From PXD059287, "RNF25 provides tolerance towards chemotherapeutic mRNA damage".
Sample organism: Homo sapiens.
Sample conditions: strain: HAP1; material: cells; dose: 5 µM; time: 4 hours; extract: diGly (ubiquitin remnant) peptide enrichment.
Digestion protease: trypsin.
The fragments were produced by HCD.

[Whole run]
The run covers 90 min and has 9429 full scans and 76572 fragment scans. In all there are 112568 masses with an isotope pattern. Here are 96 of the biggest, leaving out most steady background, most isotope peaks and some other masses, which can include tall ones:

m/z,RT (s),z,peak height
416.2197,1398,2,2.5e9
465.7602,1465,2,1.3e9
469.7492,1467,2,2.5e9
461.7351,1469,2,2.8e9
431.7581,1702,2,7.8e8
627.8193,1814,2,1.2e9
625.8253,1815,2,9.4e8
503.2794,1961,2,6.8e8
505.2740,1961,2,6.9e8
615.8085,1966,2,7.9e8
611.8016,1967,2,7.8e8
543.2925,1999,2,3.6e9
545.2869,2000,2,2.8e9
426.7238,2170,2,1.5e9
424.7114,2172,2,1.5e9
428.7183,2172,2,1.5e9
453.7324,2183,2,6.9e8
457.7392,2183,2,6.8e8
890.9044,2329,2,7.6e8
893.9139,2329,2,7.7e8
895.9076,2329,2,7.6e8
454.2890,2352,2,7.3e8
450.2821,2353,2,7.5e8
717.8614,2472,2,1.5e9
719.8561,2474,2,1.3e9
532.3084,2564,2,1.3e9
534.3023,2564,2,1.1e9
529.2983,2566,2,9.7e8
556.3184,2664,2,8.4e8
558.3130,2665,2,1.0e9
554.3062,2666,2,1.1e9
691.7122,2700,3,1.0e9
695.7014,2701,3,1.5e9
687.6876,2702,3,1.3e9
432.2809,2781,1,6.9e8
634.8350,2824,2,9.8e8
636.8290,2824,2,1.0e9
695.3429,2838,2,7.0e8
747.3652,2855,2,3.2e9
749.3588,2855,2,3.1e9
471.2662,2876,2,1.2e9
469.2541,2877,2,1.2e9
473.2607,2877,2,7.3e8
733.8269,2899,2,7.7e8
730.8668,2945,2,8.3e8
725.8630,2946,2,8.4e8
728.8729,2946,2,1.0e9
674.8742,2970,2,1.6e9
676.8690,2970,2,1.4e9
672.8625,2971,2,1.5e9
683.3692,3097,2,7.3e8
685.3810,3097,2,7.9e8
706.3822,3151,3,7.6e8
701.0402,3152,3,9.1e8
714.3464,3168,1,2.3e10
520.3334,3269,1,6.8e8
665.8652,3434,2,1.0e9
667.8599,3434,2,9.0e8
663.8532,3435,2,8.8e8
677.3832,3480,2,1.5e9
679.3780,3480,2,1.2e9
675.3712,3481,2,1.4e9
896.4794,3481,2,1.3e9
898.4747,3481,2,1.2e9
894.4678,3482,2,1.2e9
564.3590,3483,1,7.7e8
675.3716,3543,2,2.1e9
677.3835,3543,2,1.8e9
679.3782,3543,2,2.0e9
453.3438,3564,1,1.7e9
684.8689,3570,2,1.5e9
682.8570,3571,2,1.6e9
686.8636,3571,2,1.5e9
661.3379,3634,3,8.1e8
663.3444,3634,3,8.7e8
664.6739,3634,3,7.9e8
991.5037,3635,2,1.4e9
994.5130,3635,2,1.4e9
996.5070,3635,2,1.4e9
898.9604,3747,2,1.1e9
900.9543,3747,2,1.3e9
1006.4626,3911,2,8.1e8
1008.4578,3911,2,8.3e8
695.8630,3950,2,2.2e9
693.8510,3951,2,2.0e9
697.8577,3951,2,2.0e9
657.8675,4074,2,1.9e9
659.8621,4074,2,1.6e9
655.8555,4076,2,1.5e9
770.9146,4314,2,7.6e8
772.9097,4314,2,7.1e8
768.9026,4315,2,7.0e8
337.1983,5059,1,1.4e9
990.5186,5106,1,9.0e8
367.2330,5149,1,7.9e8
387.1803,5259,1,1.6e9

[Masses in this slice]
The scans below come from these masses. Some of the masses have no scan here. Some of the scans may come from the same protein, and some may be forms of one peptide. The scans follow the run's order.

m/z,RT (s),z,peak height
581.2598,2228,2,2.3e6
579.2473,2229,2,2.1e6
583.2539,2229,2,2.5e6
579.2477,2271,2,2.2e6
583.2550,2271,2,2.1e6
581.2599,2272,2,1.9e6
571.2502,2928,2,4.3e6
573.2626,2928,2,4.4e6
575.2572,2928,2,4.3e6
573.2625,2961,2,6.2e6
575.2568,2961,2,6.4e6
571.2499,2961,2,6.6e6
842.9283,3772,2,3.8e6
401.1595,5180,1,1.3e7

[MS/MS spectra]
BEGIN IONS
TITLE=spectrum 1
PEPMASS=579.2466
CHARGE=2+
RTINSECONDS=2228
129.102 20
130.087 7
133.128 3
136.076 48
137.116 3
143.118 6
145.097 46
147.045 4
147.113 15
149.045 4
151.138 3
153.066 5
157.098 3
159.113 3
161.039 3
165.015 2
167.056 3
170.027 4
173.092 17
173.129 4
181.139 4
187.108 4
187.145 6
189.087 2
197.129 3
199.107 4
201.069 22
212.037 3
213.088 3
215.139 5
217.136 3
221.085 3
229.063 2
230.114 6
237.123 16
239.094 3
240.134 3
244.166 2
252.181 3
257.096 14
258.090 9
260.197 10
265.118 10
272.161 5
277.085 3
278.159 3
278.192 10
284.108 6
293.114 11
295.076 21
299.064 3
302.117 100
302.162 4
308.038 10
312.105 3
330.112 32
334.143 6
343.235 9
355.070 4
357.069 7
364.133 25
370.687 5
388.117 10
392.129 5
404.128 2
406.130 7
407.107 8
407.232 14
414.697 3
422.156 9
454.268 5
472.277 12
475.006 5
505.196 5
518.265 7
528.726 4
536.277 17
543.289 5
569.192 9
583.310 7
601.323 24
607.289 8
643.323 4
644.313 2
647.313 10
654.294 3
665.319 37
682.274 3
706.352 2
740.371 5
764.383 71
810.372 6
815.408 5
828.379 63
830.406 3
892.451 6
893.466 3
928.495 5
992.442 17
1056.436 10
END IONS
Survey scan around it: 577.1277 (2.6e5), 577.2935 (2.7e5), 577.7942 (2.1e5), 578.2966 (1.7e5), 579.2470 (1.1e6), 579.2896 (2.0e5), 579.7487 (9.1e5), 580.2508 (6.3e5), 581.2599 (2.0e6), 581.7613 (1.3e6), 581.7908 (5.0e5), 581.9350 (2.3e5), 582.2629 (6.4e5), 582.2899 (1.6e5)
Peak assignments: a_2+ = 302.117, y_6-CH4SO+ = 764.383, y_6+ = 828.379, imm(Y) = 136.076, y_5+ = 665.319, b_2+ = 330.112, y_5-CH4SO+ = 601.323, y_1-H2O+ = 129.102, y_4+ = 536.277, y_7-CH4SO+ = 992.442, y_1+ = 147.113, y_3+ = 407.232, y_4-CH4SO+ = 472.277, y_2+ = 260.197, y_7+ = 1056.436, int. EEM[+15.9949]-H2O = 388.117, y_5-H2O+ = 647.313, int. YEEM[+15.9949] = 569.192, int. YEE = 422.156, y_3-CH4SO+ = 343.235, y_1-NH3+ = 130.087, y_4-H2O+ = 518.265, int. EEM[+15.9949] = 406.130, y_6-H2O+ = 810.372, y_7++ = 528.726, b_2-H2O+ = 312.105, y_6++ = 414.697
Top candidate: TC[+125.0477]YEEM[+15.9949]LK (0.90)

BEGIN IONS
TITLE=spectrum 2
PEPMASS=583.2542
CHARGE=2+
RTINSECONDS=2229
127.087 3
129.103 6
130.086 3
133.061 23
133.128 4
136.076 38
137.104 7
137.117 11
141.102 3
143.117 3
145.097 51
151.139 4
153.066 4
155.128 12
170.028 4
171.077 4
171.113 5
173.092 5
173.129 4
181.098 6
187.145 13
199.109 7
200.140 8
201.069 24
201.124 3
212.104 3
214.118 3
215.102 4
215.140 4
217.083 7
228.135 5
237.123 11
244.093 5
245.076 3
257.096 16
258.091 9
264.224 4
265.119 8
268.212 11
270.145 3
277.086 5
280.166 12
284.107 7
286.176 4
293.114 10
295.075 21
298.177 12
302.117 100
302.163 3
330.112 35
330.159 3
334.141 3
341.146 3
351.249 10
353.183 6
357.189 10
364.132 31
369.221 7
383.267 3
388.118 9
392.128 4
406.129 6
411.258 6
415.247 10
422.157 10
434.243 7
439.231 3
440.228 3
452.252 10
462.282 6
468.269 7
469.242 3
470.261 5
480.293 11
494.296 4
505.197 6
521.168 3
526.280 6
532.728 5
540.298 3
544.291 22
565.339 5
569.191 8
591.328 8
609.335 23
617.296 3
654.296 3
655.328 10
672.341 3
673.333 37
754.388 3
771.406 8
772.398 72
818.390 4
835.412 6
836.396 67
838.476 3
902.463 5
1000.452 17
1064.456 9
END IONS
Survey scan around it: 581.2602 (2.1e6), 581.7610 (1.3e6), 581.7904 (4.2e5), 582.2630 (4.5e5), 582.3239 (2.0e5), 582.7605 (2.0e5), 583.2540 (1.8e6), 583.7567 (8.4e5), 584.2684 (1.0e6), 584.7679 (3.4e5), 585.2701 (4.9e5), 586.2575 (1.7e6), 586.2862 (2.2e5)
Relative to scan 1, the neutral mass is about 8.02 Da heavier. Shared peaks include that scan's b_2+. Moved by the same mass: that scan's y_1+ to 155.128, y_2+ to 268.212, y_3+ to 415.247, y_4+ to 544.291, y_5+ to 673.333.
Peak assignments: a_2+ = 302.117, y_6-CH4SO+ = 772.398, y_6+ = 836.396, imm(Y) = 136.076, y_5+ = 673.333, b_2+ = 330.112, y_5-CH4SO+ = 609.335, y_4+ = 544.291, y_7-CH4SO+ = 1000.452, y_1+ = 155.128, y_1-H2O+ = 137.117, y_4-CH4SO+ = 480.293, y_2+ = 268.212, y_3-CH4SO+ = 351.249, int. YEE = 422.157, y_3+ = 415.247, y_5-H2O+ = 655.328, y_7+ = 1064.456, int. EEM[+15.9949]-H2O = 388.118, int. YEEM[+15.9949] = 569.191, int. EEM[+15.9949] = 406.129, y_4-H2O+ = 526.280, y_7++ = 532.728, y_6-H2O+ = 818.390, int. C[+125.0477]YE = 521.168
Top candidate: TC[+125.0477]YEEM[+15.9949]LK[+8.0142] (0.90)

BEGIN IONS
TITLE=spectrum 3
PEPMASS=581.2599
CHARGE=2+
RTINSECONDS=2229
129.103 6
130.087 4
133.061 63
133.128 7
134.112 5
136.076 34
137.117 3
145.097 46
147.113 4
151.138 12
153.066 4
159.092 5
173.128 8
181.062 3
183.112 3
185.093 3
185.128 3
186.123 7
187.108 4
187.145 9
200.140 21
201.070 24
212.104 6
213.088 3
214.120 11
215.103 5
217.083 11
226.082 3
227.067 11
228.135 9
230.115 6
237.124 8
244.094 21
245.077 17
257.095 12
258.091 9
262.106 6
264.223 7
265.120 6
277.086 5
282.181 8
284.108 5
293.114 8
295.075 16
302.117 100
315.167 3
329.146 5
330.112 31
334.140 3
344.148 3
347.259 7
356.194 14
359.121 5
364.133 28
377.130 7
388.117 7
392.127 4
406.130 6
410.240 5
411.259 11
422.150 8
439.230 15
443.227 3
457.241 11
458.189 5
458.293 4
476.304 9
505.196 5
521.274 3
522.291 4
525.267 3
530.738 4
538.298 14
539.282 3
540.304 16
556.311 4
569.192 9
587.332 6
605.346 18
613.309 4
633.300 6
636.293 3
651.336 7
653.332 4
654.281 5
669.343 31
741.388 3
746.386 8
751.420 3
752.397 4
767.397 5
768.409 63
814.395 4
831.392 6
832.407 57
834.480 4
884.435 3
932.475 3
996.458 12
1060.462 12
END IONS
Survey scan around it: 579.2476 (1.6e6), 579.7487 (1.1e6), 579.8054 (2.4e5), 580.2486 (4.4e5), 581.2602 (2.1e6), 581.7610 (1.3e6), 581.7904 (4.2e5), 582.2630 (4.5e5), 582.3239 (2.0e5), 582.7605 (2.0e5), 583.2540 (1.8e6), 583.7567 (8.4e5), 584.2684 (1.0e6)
Against scan 1, the neutral mass is about 4.03 Da heavier. Recurring here: scan 1's b_2+. Moved by the same mass: scan 1's y_1+ to 151.138, y_2+ to 264.223, y_3+ to 411.259, y_4+ to 540.304, y_5+ to 669.343.
Peak assignments: a_2+ = 302.117, y_6-CH4SO+ = 768.409, y_6+ = 832.407, imm(Y) = 136.076, y_5+ = 669.343, b_2+ = 330.112, y_5-CH4SO+ = 605.346, y_4+ = 540.304, y_1+ = 151.138, y_7+ = 1060.462, y_3+ = 411.259, y_4-CH4SO+ = 476.304, int. YEEM[+15.9949] = 569.192, y_1-H2O+ = 133.128, y_2+ = 264.223, y_5-H2O+ = 651.336, int. EEM[+15.9949]-H2O = 388.117, y_3-CH4SO+ = 347.259, int. EEM[+15.9949] = 406.130, y_1-NH3+ = 134.112, y_4-H2O+ = 522.291, y_7++ = 530.738, y_6-H2O+ = 814.395
Top candidate: TC[+125.0477]YEEM[+15.9949]LK[+4.0251] (0.90)

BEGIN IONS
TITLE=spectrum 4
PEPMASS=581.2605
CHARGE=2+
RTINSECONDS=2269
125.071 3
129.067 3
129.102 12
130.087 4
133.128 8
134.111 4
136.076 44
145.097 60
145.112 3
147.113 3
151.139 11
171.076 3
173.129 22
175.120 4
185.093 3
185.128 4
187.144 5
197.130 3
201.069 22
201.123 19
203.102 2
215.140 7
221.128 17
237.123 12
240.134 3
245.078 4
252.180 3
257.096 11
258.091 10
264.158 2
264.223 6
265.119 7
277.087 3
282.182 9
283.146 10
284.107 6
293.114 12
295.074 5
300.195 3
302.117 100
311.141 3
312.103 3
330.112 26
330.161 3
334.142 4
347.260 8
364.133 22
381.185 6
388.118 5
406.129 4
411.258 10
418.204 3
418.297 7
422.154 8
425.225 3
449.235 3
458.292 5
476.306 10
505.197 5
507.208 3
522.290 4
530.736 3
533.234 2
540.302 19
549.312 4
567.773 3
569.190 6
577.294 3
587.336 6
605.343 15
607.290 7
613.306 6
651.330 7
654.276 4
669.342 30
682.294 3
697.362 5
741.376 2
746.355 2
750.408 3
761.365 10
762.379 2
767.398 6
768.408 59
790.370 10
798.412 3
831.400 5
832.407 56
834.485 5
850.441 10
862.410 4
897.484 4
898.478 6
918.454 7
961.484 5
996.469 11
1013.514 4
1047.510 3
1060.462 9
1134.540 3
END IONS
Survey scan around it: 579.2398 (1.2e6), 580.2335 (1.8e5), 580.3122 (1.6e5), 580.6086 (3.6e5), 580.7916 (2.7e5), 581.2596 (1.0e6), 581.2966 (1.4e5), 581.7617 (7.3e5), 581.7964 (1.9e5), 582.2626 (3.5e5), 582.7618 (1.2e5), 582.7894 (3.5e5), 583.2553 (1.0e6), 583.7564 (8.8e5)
Same precursor as scan 3. The peaks in common include that scan's y_1+, y_2+, y_3+, y_4+, y_5+, y_6+, y_7+ and y_7++.
Peak assignments: a_2+ = 302.117, y_6-CH4SO+ = 768.408, y_6+ = 832.407, imm(Y) = 136.076, y_5+ = 669.342, b_2+ = 330.112, y_4+ = 540.302, y_5-CH4SO+ = 605.343, y_7-CH4SO+ = 996.469, y_1+ = 151.139, y_4-CH4SO+ = 476.306, y_3+ = 411.258, y_7+ = 1060.462, int. YEE = 422.154, y_3-CH4SO+ = 347.260, y_1-H2O+ = 133.128, y_5-H2O+ = 651.330, y_2+ = 264.223, int. YEEM[+15.9949] = 569.190, int. EEM[+15.9949]-H2O = 388.118, y_4-H2O+ = 522.290, y_1-NH3+ = 134.111, int. EEM[+15.9949] = 406.129, b_2-H2O+ = 312.103, y_7++ = 530.736
Top candidate: TC[+125.0477]YEEM[+15.9949]LK[+4.0251] (0.90)

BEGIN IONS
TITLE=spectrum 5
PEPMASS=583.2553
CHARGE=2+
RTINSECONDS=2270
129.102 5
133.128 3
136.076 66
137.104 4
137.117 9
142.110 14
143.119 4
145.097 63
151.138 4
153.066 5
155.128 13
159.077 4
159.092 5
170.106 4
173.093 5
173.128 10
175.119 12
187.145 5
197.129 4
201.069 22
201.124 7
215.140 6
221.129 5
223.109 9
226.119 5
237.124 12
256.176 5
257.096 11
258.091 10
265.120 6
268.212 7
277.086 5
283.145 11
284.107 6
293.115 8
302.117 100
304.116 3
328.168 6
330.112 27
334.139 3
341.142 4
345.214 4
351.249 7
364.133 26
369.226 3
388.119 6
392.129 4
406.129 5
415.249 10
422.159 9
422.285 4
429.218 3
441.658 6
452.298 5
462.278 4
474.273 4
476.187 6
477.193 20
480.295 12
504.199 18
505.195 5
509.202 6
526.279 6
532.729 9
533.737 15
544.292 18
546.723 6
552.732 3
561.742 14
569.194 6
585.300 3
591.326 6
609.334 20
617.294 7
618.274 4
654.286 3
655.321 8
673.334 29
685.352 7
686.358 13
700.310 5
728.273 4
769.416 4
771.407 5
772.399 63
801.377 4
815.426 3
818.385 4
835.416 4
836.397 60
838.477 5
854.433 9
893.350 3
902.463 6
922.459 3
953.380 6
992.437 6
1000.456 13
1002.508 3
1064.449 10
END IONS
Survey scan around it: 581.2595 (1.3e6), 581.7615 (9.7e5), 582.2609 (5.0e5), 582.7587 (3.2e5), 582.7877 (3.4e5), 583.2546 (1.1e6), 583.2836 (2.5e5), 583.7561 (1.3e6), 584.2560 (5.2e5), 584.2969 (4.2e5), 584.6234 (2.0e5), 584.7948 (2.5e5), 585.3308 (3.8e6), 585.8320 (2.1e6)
Same precursor as scan 2. Shared peaks include scan 2's y_1+, y_2+, y_3+, y_4+, y_5+, y_6+, y_7+ and y_7++.
Peak assignments: a_2+ = 302.117, imm(Y) = 136.076, y_6-CH4SO+ = 772.399, y_6+ = 836.397, y_5+ = 673.334, b_2+ = 330.112, y_5-CH4SO+ = 609.334, y_4+ = 544.292, y_7-CH4SO+ = 1000.456, y_1+ = 155.128, y_4-CH4SO+ = 480.295, y_7+ = 1064.449, y_3+ = 415.249, y_1-H2O+ = 137.117, y_7++ = 532.729, int. YEE = 422.159, y_5-H2O+ = 655.321, y_3-CH4SO+ = 351.249, y_2+ = 268.212, int. YEEM[+15.9949] = 569.194, y_4-H2O+ = 526.279, int. EEM[+15.9949]-H2O = 388.119, y_5-H2O++ = 328.168, int. EEM[+15.9949] = 406.129, y_6-H2O+ = 818.385
Top candidate: TC[+125.0477]YEEM[+15.9949]LK[+8.0142] (0.90)

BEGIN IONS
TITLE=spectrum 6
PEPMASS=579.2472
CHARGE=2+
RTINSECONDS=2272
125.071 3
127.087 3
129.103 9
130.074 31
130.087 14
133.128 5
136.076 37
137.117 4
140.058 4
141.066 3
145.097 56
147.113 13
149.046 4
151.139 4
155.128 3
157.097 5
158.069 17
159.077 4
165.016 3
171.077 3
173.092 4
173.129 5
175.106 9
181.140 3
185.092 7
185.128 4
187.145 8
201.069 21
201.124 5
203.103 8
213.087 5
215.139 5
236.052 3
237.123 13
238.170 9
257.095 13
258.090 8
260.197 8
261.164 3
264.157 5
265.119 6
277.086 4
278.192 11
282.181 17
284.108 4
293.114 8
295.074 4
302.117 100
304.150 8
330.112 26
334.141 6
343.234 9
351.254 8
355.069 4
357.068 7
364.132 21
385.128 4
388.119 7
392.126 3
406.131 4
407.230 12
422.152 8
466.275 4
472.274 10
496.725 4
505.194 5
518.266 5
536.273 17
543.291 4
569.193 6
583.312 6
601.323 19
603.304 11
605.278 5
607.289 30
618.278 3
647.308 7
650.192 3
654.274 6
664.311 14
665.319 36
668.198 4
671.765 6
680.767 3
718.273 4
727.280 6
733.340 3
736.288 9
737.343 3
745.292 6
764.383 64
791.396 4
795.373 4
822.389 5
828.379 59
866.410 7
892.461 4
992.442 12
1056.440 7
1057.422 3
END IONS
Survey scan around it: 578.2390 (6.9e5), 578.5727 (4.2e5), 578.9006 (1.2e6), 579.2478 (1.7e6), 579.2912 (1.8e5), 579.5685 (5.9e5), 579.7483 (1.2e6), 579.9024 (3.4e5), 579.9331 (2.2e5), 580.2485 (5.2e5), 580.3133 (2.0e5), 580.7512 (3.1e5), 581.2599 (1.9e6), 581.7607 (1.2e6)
Same precursor as scan 1. The peaks in common include scan 1's b_2+, y_1+, y_2+, y_3+, y_4+, y_5+, y_6+ and y_7+.
Peak assignments: a_2+ = 302.117, y_6-CH4SO+ = 764.383, y_6+ = 828.379, imm(Y) = 136.076, y_5+ = 665.319, b_2+ = 330.112, y_5-CH4SO+ = 601.323, y_4+ = 536.273, y_1-NH3+ = 130.087, y_1+ = 147.113, y_7-CH4SO+ = 992.442, y_3+ = 407.230, y_4-CH4SO+ = 472.274, y_1-H2O+ = 129.103, y_3-CH4SO+ = 343.234, y_2+ = 260.197, y_5-H2O+ = 647.308, y_7+ = 1056.440, int. EEM[+15.9949]-H2O = 388.119, int. YEEM[+15.9949] = 569.193, y_4-H2O+ = 518.266, int. EEM[+15.9949] = 406.131
Top candidate: TC[+125.0477]YEEM[+15.9949]LK (0.90)

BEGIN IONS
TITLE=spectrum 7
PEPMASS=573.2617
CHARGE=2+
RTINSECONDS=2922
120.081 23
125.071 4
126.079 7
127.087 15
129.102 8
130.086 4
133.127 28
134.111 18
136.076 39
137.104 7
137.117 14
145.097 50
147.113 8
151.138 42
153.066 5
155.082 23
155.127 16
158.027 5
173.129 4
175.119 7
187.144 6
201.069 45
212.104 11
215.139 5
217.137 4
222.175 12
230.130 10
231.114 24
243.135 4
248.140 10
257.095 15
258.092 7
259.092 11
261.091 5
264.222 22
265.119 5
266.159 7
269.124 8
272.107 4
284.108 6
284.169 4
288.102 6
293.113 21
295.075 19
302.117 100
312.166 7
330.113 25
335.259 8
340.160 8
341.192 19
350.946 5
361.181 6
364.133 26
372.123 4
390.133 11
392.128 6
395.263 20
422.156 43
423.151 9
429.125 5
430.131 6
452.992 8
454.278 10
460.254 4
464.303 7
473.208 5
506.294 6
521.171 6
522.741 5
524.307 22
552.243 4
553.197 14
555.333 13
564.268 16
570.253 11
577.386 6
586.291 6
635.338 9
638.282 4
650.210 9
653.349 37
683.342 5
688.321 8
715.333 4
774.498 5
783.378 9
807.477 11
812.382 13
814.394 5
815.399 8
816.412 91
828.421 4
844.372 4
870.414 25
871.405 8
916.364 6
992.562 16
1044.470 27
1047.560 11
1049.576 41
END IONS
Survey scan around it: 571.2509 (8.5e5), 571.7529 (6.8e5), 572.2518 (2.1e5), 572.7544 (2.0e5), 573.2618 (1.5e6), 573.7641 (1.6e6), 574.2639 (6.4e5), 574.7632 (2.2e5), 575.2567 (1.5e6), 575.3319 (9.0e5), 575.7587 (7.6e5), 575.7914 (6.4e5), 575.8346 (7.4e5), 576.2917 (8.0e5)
Compared with scan 3, the neutral mass is about 16.00 Da lighter. The peaks in common include scan 3's b_2+, y_1+ and y_2+. Shifted by that mass: that scan's y_3+ to 395.263, y_4+ to 524.307, y_5+ to 653.349, y_6+ to 816.412, y_7+ to 1044.470.
Peak assignments: a_2+ = 302.117, y_6+ = 816.412, int. YEE = 422.156, y_1+ = 151.138, imm(Y) = 136.076, y_5+ = 653.349, y_1-H2O+ = 133.127, y_7+ = 1044.470, b_2+ = 330.113, y_2+ = 264.222, y_4+ = 524.307, y_3+ = 395.263, y_1-NH3+ = 134.111, int. YEEM = 553.197, int. EEM = 390.133, int. C[+125.0477]YEE = 650.210, y_5-H2O+ = 635.338, y_4-H2O+ = 506.294, int. C[+125.0477]YE = 521.171, y_7++ = 522.741, int. EEM-H2O = 372.123
Top candidate: TC[+125.0477]YEEMLK[+4.0251] (0.90)

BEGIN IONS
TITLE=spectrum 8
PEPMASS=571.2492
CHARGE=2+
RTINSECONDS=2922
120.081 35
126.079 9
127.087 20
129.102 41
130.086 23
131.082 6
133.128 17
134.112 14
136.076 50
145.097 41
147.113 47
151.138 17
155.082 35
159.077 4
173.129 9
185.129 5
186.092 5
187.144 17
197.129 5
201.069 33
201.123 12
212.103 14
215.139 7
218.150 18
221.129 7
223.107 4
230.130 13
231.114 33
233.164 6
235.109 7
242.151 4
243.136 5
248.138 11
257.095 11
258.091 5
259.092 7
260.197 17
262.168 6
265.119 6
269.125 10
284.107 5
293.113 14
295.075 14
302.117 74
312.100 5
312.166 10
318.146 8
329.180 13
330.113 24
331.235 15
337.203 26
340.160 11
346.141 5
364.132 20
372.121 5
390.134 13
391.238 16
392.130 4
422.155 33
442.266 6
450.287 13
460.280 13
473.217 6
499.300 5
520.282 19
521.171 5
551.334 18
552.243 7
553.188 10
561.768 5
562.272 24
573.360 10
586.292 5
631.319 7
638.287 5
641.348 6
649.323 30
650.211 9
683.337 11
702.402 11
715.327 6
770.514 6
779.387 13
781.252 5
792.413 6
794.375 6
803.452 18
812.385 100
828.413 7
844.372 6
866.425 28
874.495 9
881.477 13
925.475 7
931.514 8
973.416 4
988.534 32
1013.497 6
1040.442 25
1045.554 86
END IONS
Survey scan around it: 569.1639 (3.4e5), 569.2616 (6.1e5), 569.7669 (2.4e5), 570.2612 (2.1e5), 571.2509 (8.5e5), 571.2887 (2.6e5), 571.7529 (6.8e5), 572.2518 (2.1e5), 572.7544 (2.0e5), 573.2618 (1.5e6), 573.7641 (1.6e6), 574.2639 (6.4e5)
Against scan 7, this peptide measures about 4.03 Da lighter. Recurring here: scan 7's b_2+. Moved by the same mass: that scan's y_1+ to 147.113, y_2+ to 260.197, y_3+ to 391.238, y_4+ to 520.282, y_5+ to 649.323.
Peak assignments: y_6+ = 812.385, a_2+ = 302.117, imm(Y) = 136.076, y_1+ = 147.113, y_1-H2O+ = 129.102, int. YEE = 422.155, y_5+ = 649.323, y_7+ = 1040.442, b_2+ = 330.113, y_1-NH3+ = 130.086, y_4+ = 520.282, y_2+ = 260.197, y_3+ = 391.238, int. EEM = 390.134, int. C[+125.0477]YEE = 650.211, y_5-H2O+ = 631.319, y_6-H2O+ = 794.375, b_2-H2O+ = 312.100, int. C[+125.0477]YE = 521.171, int. EEM-H2O = 372.121
Top candidate: TC[+125.0477]YEEMLK (0.90)

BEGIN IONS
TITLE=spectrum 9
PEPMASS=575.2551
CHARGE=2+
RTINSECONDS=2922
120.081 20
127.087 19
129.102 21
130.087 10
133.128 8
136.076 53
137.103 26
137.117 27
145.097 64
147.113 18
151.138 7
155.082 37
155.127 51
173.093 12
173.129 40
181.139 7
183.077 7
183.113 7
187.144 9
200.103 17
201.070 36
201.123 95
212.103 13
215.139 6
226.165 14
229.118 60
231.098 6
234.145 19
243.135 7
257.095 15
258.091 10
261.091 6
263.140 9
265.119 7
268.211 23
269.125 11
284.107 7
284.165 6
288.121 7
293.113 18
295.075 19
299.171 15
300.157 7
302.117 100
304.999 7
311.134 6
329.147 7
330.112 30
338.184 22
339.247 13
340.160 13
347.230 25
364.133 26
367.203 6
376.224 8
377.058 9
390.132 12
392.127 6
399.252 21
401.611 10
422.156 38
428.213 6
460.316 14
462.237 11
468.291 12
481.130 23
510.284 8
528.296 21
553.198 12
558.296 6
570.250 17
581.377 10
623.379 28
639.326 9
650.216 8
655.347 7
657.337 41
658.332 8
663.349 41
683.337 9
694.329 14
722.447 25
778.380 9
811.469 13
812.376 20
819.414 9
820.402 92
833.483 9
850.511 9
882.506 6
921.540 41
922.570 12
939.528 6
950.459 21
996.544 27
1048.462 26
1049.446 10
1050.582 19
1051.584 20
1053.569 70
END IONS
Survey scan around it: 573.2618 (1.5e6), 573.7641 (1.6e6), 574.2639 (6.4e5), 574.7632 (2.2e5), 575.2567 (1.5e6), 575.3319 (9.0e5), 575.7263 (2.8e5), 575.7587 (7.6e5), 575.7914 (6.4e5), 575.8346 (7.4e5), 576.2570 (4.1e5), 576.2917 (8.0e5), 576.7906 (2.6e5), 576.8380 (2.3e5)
Compared with scan 8, the neutral mass is about 8.01 Da heavier. Recurring here: that scan's b_2+. Shifted by that mass: scan 8's y_1+ to 155.127, y_2+ to 268.211, y_3+ to 399.252, y_4+ to 528.296, y_5+ to 657.337.
Peak assignments: a_2+ = 302.117, y_6+ = 820.402, imm(Y) = 136.076, y_1+ = 155.127, y_5+ = 657.337, int. YEE = 422.156, b_2+ = 330.112, y_1-H2O+ = 137.117, y_7+ = 1048.462, y_2+ = 268.211, y_4+ = 528.296, y_3+ = 399.252, int. EEM = 390.132, int. YEEM = 553.198, y_5-H2O+ = 639.326, int. C[+125.0477]YEE = 650.216, y_4-H2O+ = 510.284
Top candidate: TC[+125.0477]YEEMLK[+8.0142] (0.90)

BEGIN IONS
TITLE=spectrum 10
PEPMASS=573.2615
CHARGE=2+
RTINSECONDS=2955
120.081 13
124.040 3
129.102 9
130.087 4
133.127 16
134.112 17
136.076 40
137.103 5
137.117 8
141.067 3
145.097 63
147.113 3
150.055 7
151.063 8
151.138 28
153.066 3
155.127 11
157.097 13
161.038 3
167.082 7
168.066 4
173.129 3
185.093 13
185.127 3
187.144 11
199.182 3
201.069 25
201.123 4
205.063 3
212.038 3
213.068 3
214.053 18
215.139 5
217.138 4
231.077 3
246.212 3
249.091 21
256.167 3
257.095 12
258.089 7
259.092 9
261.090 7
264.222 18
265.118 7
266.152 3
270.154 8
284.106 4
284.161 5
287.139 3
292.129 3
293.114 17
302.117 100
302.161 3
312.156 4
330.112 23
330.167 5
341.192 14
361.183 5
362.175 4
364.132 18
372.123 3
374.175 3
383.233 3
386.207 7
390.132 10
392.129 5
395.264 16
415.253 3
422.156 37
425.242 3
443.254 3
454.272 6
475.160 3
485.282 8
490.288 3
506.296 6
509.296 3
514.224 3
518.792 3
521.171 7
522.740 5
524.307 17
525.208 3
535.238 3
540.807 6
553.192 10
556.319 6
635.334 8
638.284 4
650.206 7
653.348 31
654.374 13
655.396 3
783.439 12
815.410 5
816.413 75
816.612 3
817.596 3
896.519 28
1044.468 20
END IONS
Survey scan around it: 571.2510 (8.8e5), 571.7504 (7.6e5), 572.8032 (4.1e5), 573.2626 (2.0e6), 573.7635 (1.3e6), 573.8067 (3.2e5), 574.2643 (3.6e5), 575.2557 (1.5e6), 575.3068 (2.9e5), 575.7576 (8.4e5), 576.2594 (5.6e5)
Same precursor as scan 7. Shared peaks include that scan's y_1+, y_2+, y_3+, y_4+, y_5+, y_6+, y_7+ and y_7++.
Peak assignments: a_2+ = 302.117, y_6+ = 816.413, imm(Y) = 136.076, int. YEE = 422.156, y_5+ = 653.348, y_1+ = 151.138, b_2+ = 330.112, y_7+ = 1044.468, y_2+ = 264.222, y_4+ = 524.307, y_1-NH3+ = 134.112, y_3+ = 395.264, y_1-H2O+ = 133.127, int. EEM = 390.132, y_5-H2O+ = 635.334, int. C[+125.0477]YE = 521.171, y_4-H2O+ = 506.296, y_7++ = 522.740, y_7-NH3++ = 514.224, int. EML = 374.175, b_3-H2O+ = 475.160, int. EEM-H2O = 372.123, y_2-H2O+ = 246.212
Top candidate: TC[+125.0477]YEEMLK[+4.0251] (0.90)

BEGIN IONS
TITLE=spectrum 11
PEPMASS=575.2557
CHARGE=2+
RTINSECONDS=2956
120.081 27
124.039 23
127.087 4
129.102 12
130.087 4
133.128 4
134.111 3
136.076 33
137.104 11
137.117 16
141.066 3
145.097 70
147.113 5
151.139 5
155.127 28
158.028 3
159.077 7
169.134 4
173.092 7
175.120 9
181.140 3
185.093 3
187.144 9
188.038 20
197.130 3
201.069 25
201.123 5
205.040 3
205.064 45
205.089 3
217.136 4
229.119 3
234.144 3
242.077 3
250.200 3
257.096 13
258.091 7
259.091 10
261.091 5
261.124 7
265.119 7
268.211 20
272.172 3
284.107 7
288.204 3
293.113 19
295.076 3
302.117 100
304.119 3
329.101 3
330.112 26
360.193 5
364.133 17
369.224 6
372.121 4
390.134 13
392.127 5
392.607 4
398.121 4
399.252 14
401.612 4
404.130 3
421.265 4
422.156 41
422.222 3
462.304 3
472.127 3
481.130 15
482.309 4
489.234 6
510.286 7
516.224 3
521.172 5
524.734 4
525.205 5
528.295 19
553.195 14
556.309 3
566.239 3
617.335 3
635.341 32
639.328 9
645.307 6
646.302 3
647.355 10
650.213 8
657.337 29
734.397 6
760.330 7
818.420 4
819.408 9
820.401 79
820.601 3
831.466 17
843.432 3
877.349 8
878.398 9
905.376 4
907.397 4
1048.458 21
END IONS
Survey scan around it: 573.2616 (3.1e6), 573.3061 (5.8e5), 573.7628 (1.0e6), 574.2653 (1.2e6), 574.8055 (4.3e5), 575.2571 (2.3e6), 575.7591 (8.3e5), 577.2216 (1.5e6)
Same precursor as scan 9. Shared peaks include scan 9's b_2+, y_1+, y_2+, y_3+, y_4+, y_5+, y_6+ and y_7+.
Peak assignments: a_2+ = 302.117, y_6+ = 820.401, int. YEE = 422.156, imm(Y) = 136.076, y_5+ = 657.337, y_1+ = 155.127, b_2+ = 330.112, y_7+ = 1048.458, y_2+ = 268.211, y_4+ = 528.295, y_1-H2O+ = 137.117, y_3+ = 399.252, int. YEEM = 553.195, int. EEM = 390.134, y_5-H2O+ = 639.328, int. C[+125.0477]YEE = 650.213, y_4-H2O+ = 510.286, int. C[+125.0477]YE = 521.172, int. EEM-H2O = 372.121, y_7++ = 524.734, y_7-NH3++ = 516.224, y_2-H2O+ = 250.200
Top candidate: TC[+125.0477]YEEMLK[+8.0142] (0.90)

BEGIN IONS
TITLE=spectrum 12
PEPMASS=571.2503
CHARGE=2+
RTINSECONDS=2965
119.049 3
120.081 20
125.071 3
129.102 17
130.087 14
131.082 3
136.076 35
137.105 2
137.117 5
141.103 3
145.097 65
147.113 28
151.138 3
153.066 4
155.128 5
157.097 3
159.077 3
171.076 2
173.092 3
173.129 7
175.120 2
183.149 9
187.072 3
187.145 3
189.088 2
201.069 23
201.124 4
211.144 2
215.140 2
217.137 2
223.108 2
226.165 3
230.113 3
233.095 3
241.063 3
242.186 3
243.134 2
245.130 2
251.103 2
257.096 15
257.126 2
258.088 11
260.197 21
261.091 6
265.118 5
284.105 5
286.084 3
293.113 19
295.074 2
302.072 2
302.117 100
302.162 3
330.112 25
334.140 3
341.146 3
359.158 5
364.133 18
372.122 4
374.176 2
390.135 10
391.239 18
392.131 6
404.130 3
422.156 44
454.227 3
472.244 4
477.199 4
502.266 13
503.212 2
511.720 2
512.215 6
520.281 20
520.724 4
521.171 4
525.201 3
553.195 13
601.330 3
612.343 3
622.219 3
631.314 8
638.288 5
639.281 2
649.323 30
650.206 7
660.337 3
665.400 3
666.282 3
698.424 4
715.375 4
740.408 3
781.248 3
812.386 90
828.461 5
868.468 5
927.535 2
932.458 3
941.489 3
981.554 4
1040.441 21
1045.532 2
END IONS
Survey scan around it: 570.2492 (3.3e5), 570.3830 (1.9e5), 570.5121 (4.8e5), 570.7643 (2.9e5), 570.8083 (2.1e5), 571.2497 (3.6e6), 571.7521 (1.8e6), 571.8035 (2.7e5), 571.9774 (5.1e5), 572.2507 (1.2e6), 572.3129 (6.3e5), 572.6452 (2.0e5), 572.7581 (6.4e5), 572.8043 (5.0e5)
The same precursor as scan 8. Recurring here: that scan's b_2+, y_1+, y_2+, y_3+, y_4+, y_5+, y_6+ and y_7+.
Peak assignments: a_2+ = 302.117, y_6+ = 812.386, int. YEE = 422.156, imm(Y) = 136.076, y_5+ = 649.323, y_1+ = 147.113, b_2+ = 330.112, y_7+ = 1040.441, y_2+ = 260.197, y_4+ = 520.281, int. YE = 293.113, int. C[+125.0477]Y-CO = 364.133, y_3+ = 391.239, y_1-H2O+ = 129.102, y_1-NH3+ = 130.087, int. YEEM = 553.195, y_4-H2O+ = 502.266, int. EEM = 390.135, y_5-H2O+ = 631.314, int. EM = 261.091, int. C[+125.0477]Y = 392.131, y_7-NH3++ = 512.215, int. YE-CO = 265.118, int. C[+125.0477]YE = 521.171, y_7++ = 520.724, int. EEM-H2O = 372.122, y_2-H2O+ = 242.186, b_4+ = 622.219, int. EM-CO = 233.095, y_7-H2O++ = 511.720, int. EML = 374.176, int. ML-CO = 217.137, int. ML = 245.130
Top candidate: TC[+125.0477]YEEMLK (0.90)

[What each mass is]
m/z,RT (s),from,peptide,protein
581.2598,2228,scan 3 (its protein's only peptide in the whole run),TC[+125.0477]YEEM[+15.9949]LK[+4.0251],RCHY1 (rests on one peptide)
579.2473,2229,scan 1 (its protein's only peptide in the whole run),TC[+125.0477]YEEM[+15.9949]LK,RCHY1 (rests on one peptide)
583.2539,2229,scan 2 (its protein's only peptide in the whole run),TC[+125.0477]YEEM[+15.9949]LK[+8.0142],RCHY1 (rests on one peptide)
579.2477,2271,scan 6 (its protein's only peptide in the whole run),TC[+125.0477]YEEM[+15.9949]LK,RCHY1 (rests on one peptide)
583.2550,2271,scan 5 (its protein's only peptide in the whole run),TC[+125.0477]YEEM[+15.9949]LK[+8.0142],RCHY1 (rests on one peptide)
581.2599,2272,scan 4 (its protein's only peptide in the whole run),TC[+125.0477]YEEM[+15.9949]LK[+4.0251],RCHY1 (rests on one peptide)
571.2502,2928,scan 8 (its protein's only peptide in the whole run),TC[+125.0477]YEEMLK,RCHY1 (rests on one peptide)
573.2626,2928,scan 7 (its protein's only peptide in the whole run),TC[+125.0477]YEEMLK[+4.0251],RCHY1 (rests on one peptide)
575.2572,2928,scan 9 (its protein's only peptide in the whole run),TC[+125.0477]YEEMLK[+8.0142],RCHY1 (rests on one peptide)
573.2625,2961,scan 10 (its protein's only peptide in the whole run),TC[+125.0477]YEEMLK[+4.0251],RCHY1 (rests on one peptide)
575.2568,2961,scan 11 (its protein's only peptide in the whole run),TC[+125.0477]YEEMLK[+8.0142],RCHY1 (rests on one peptide)
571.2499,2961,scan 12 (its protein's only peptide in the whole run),TC[+125.0477]YEEMLK,RCHY1 (rests on one peptide)
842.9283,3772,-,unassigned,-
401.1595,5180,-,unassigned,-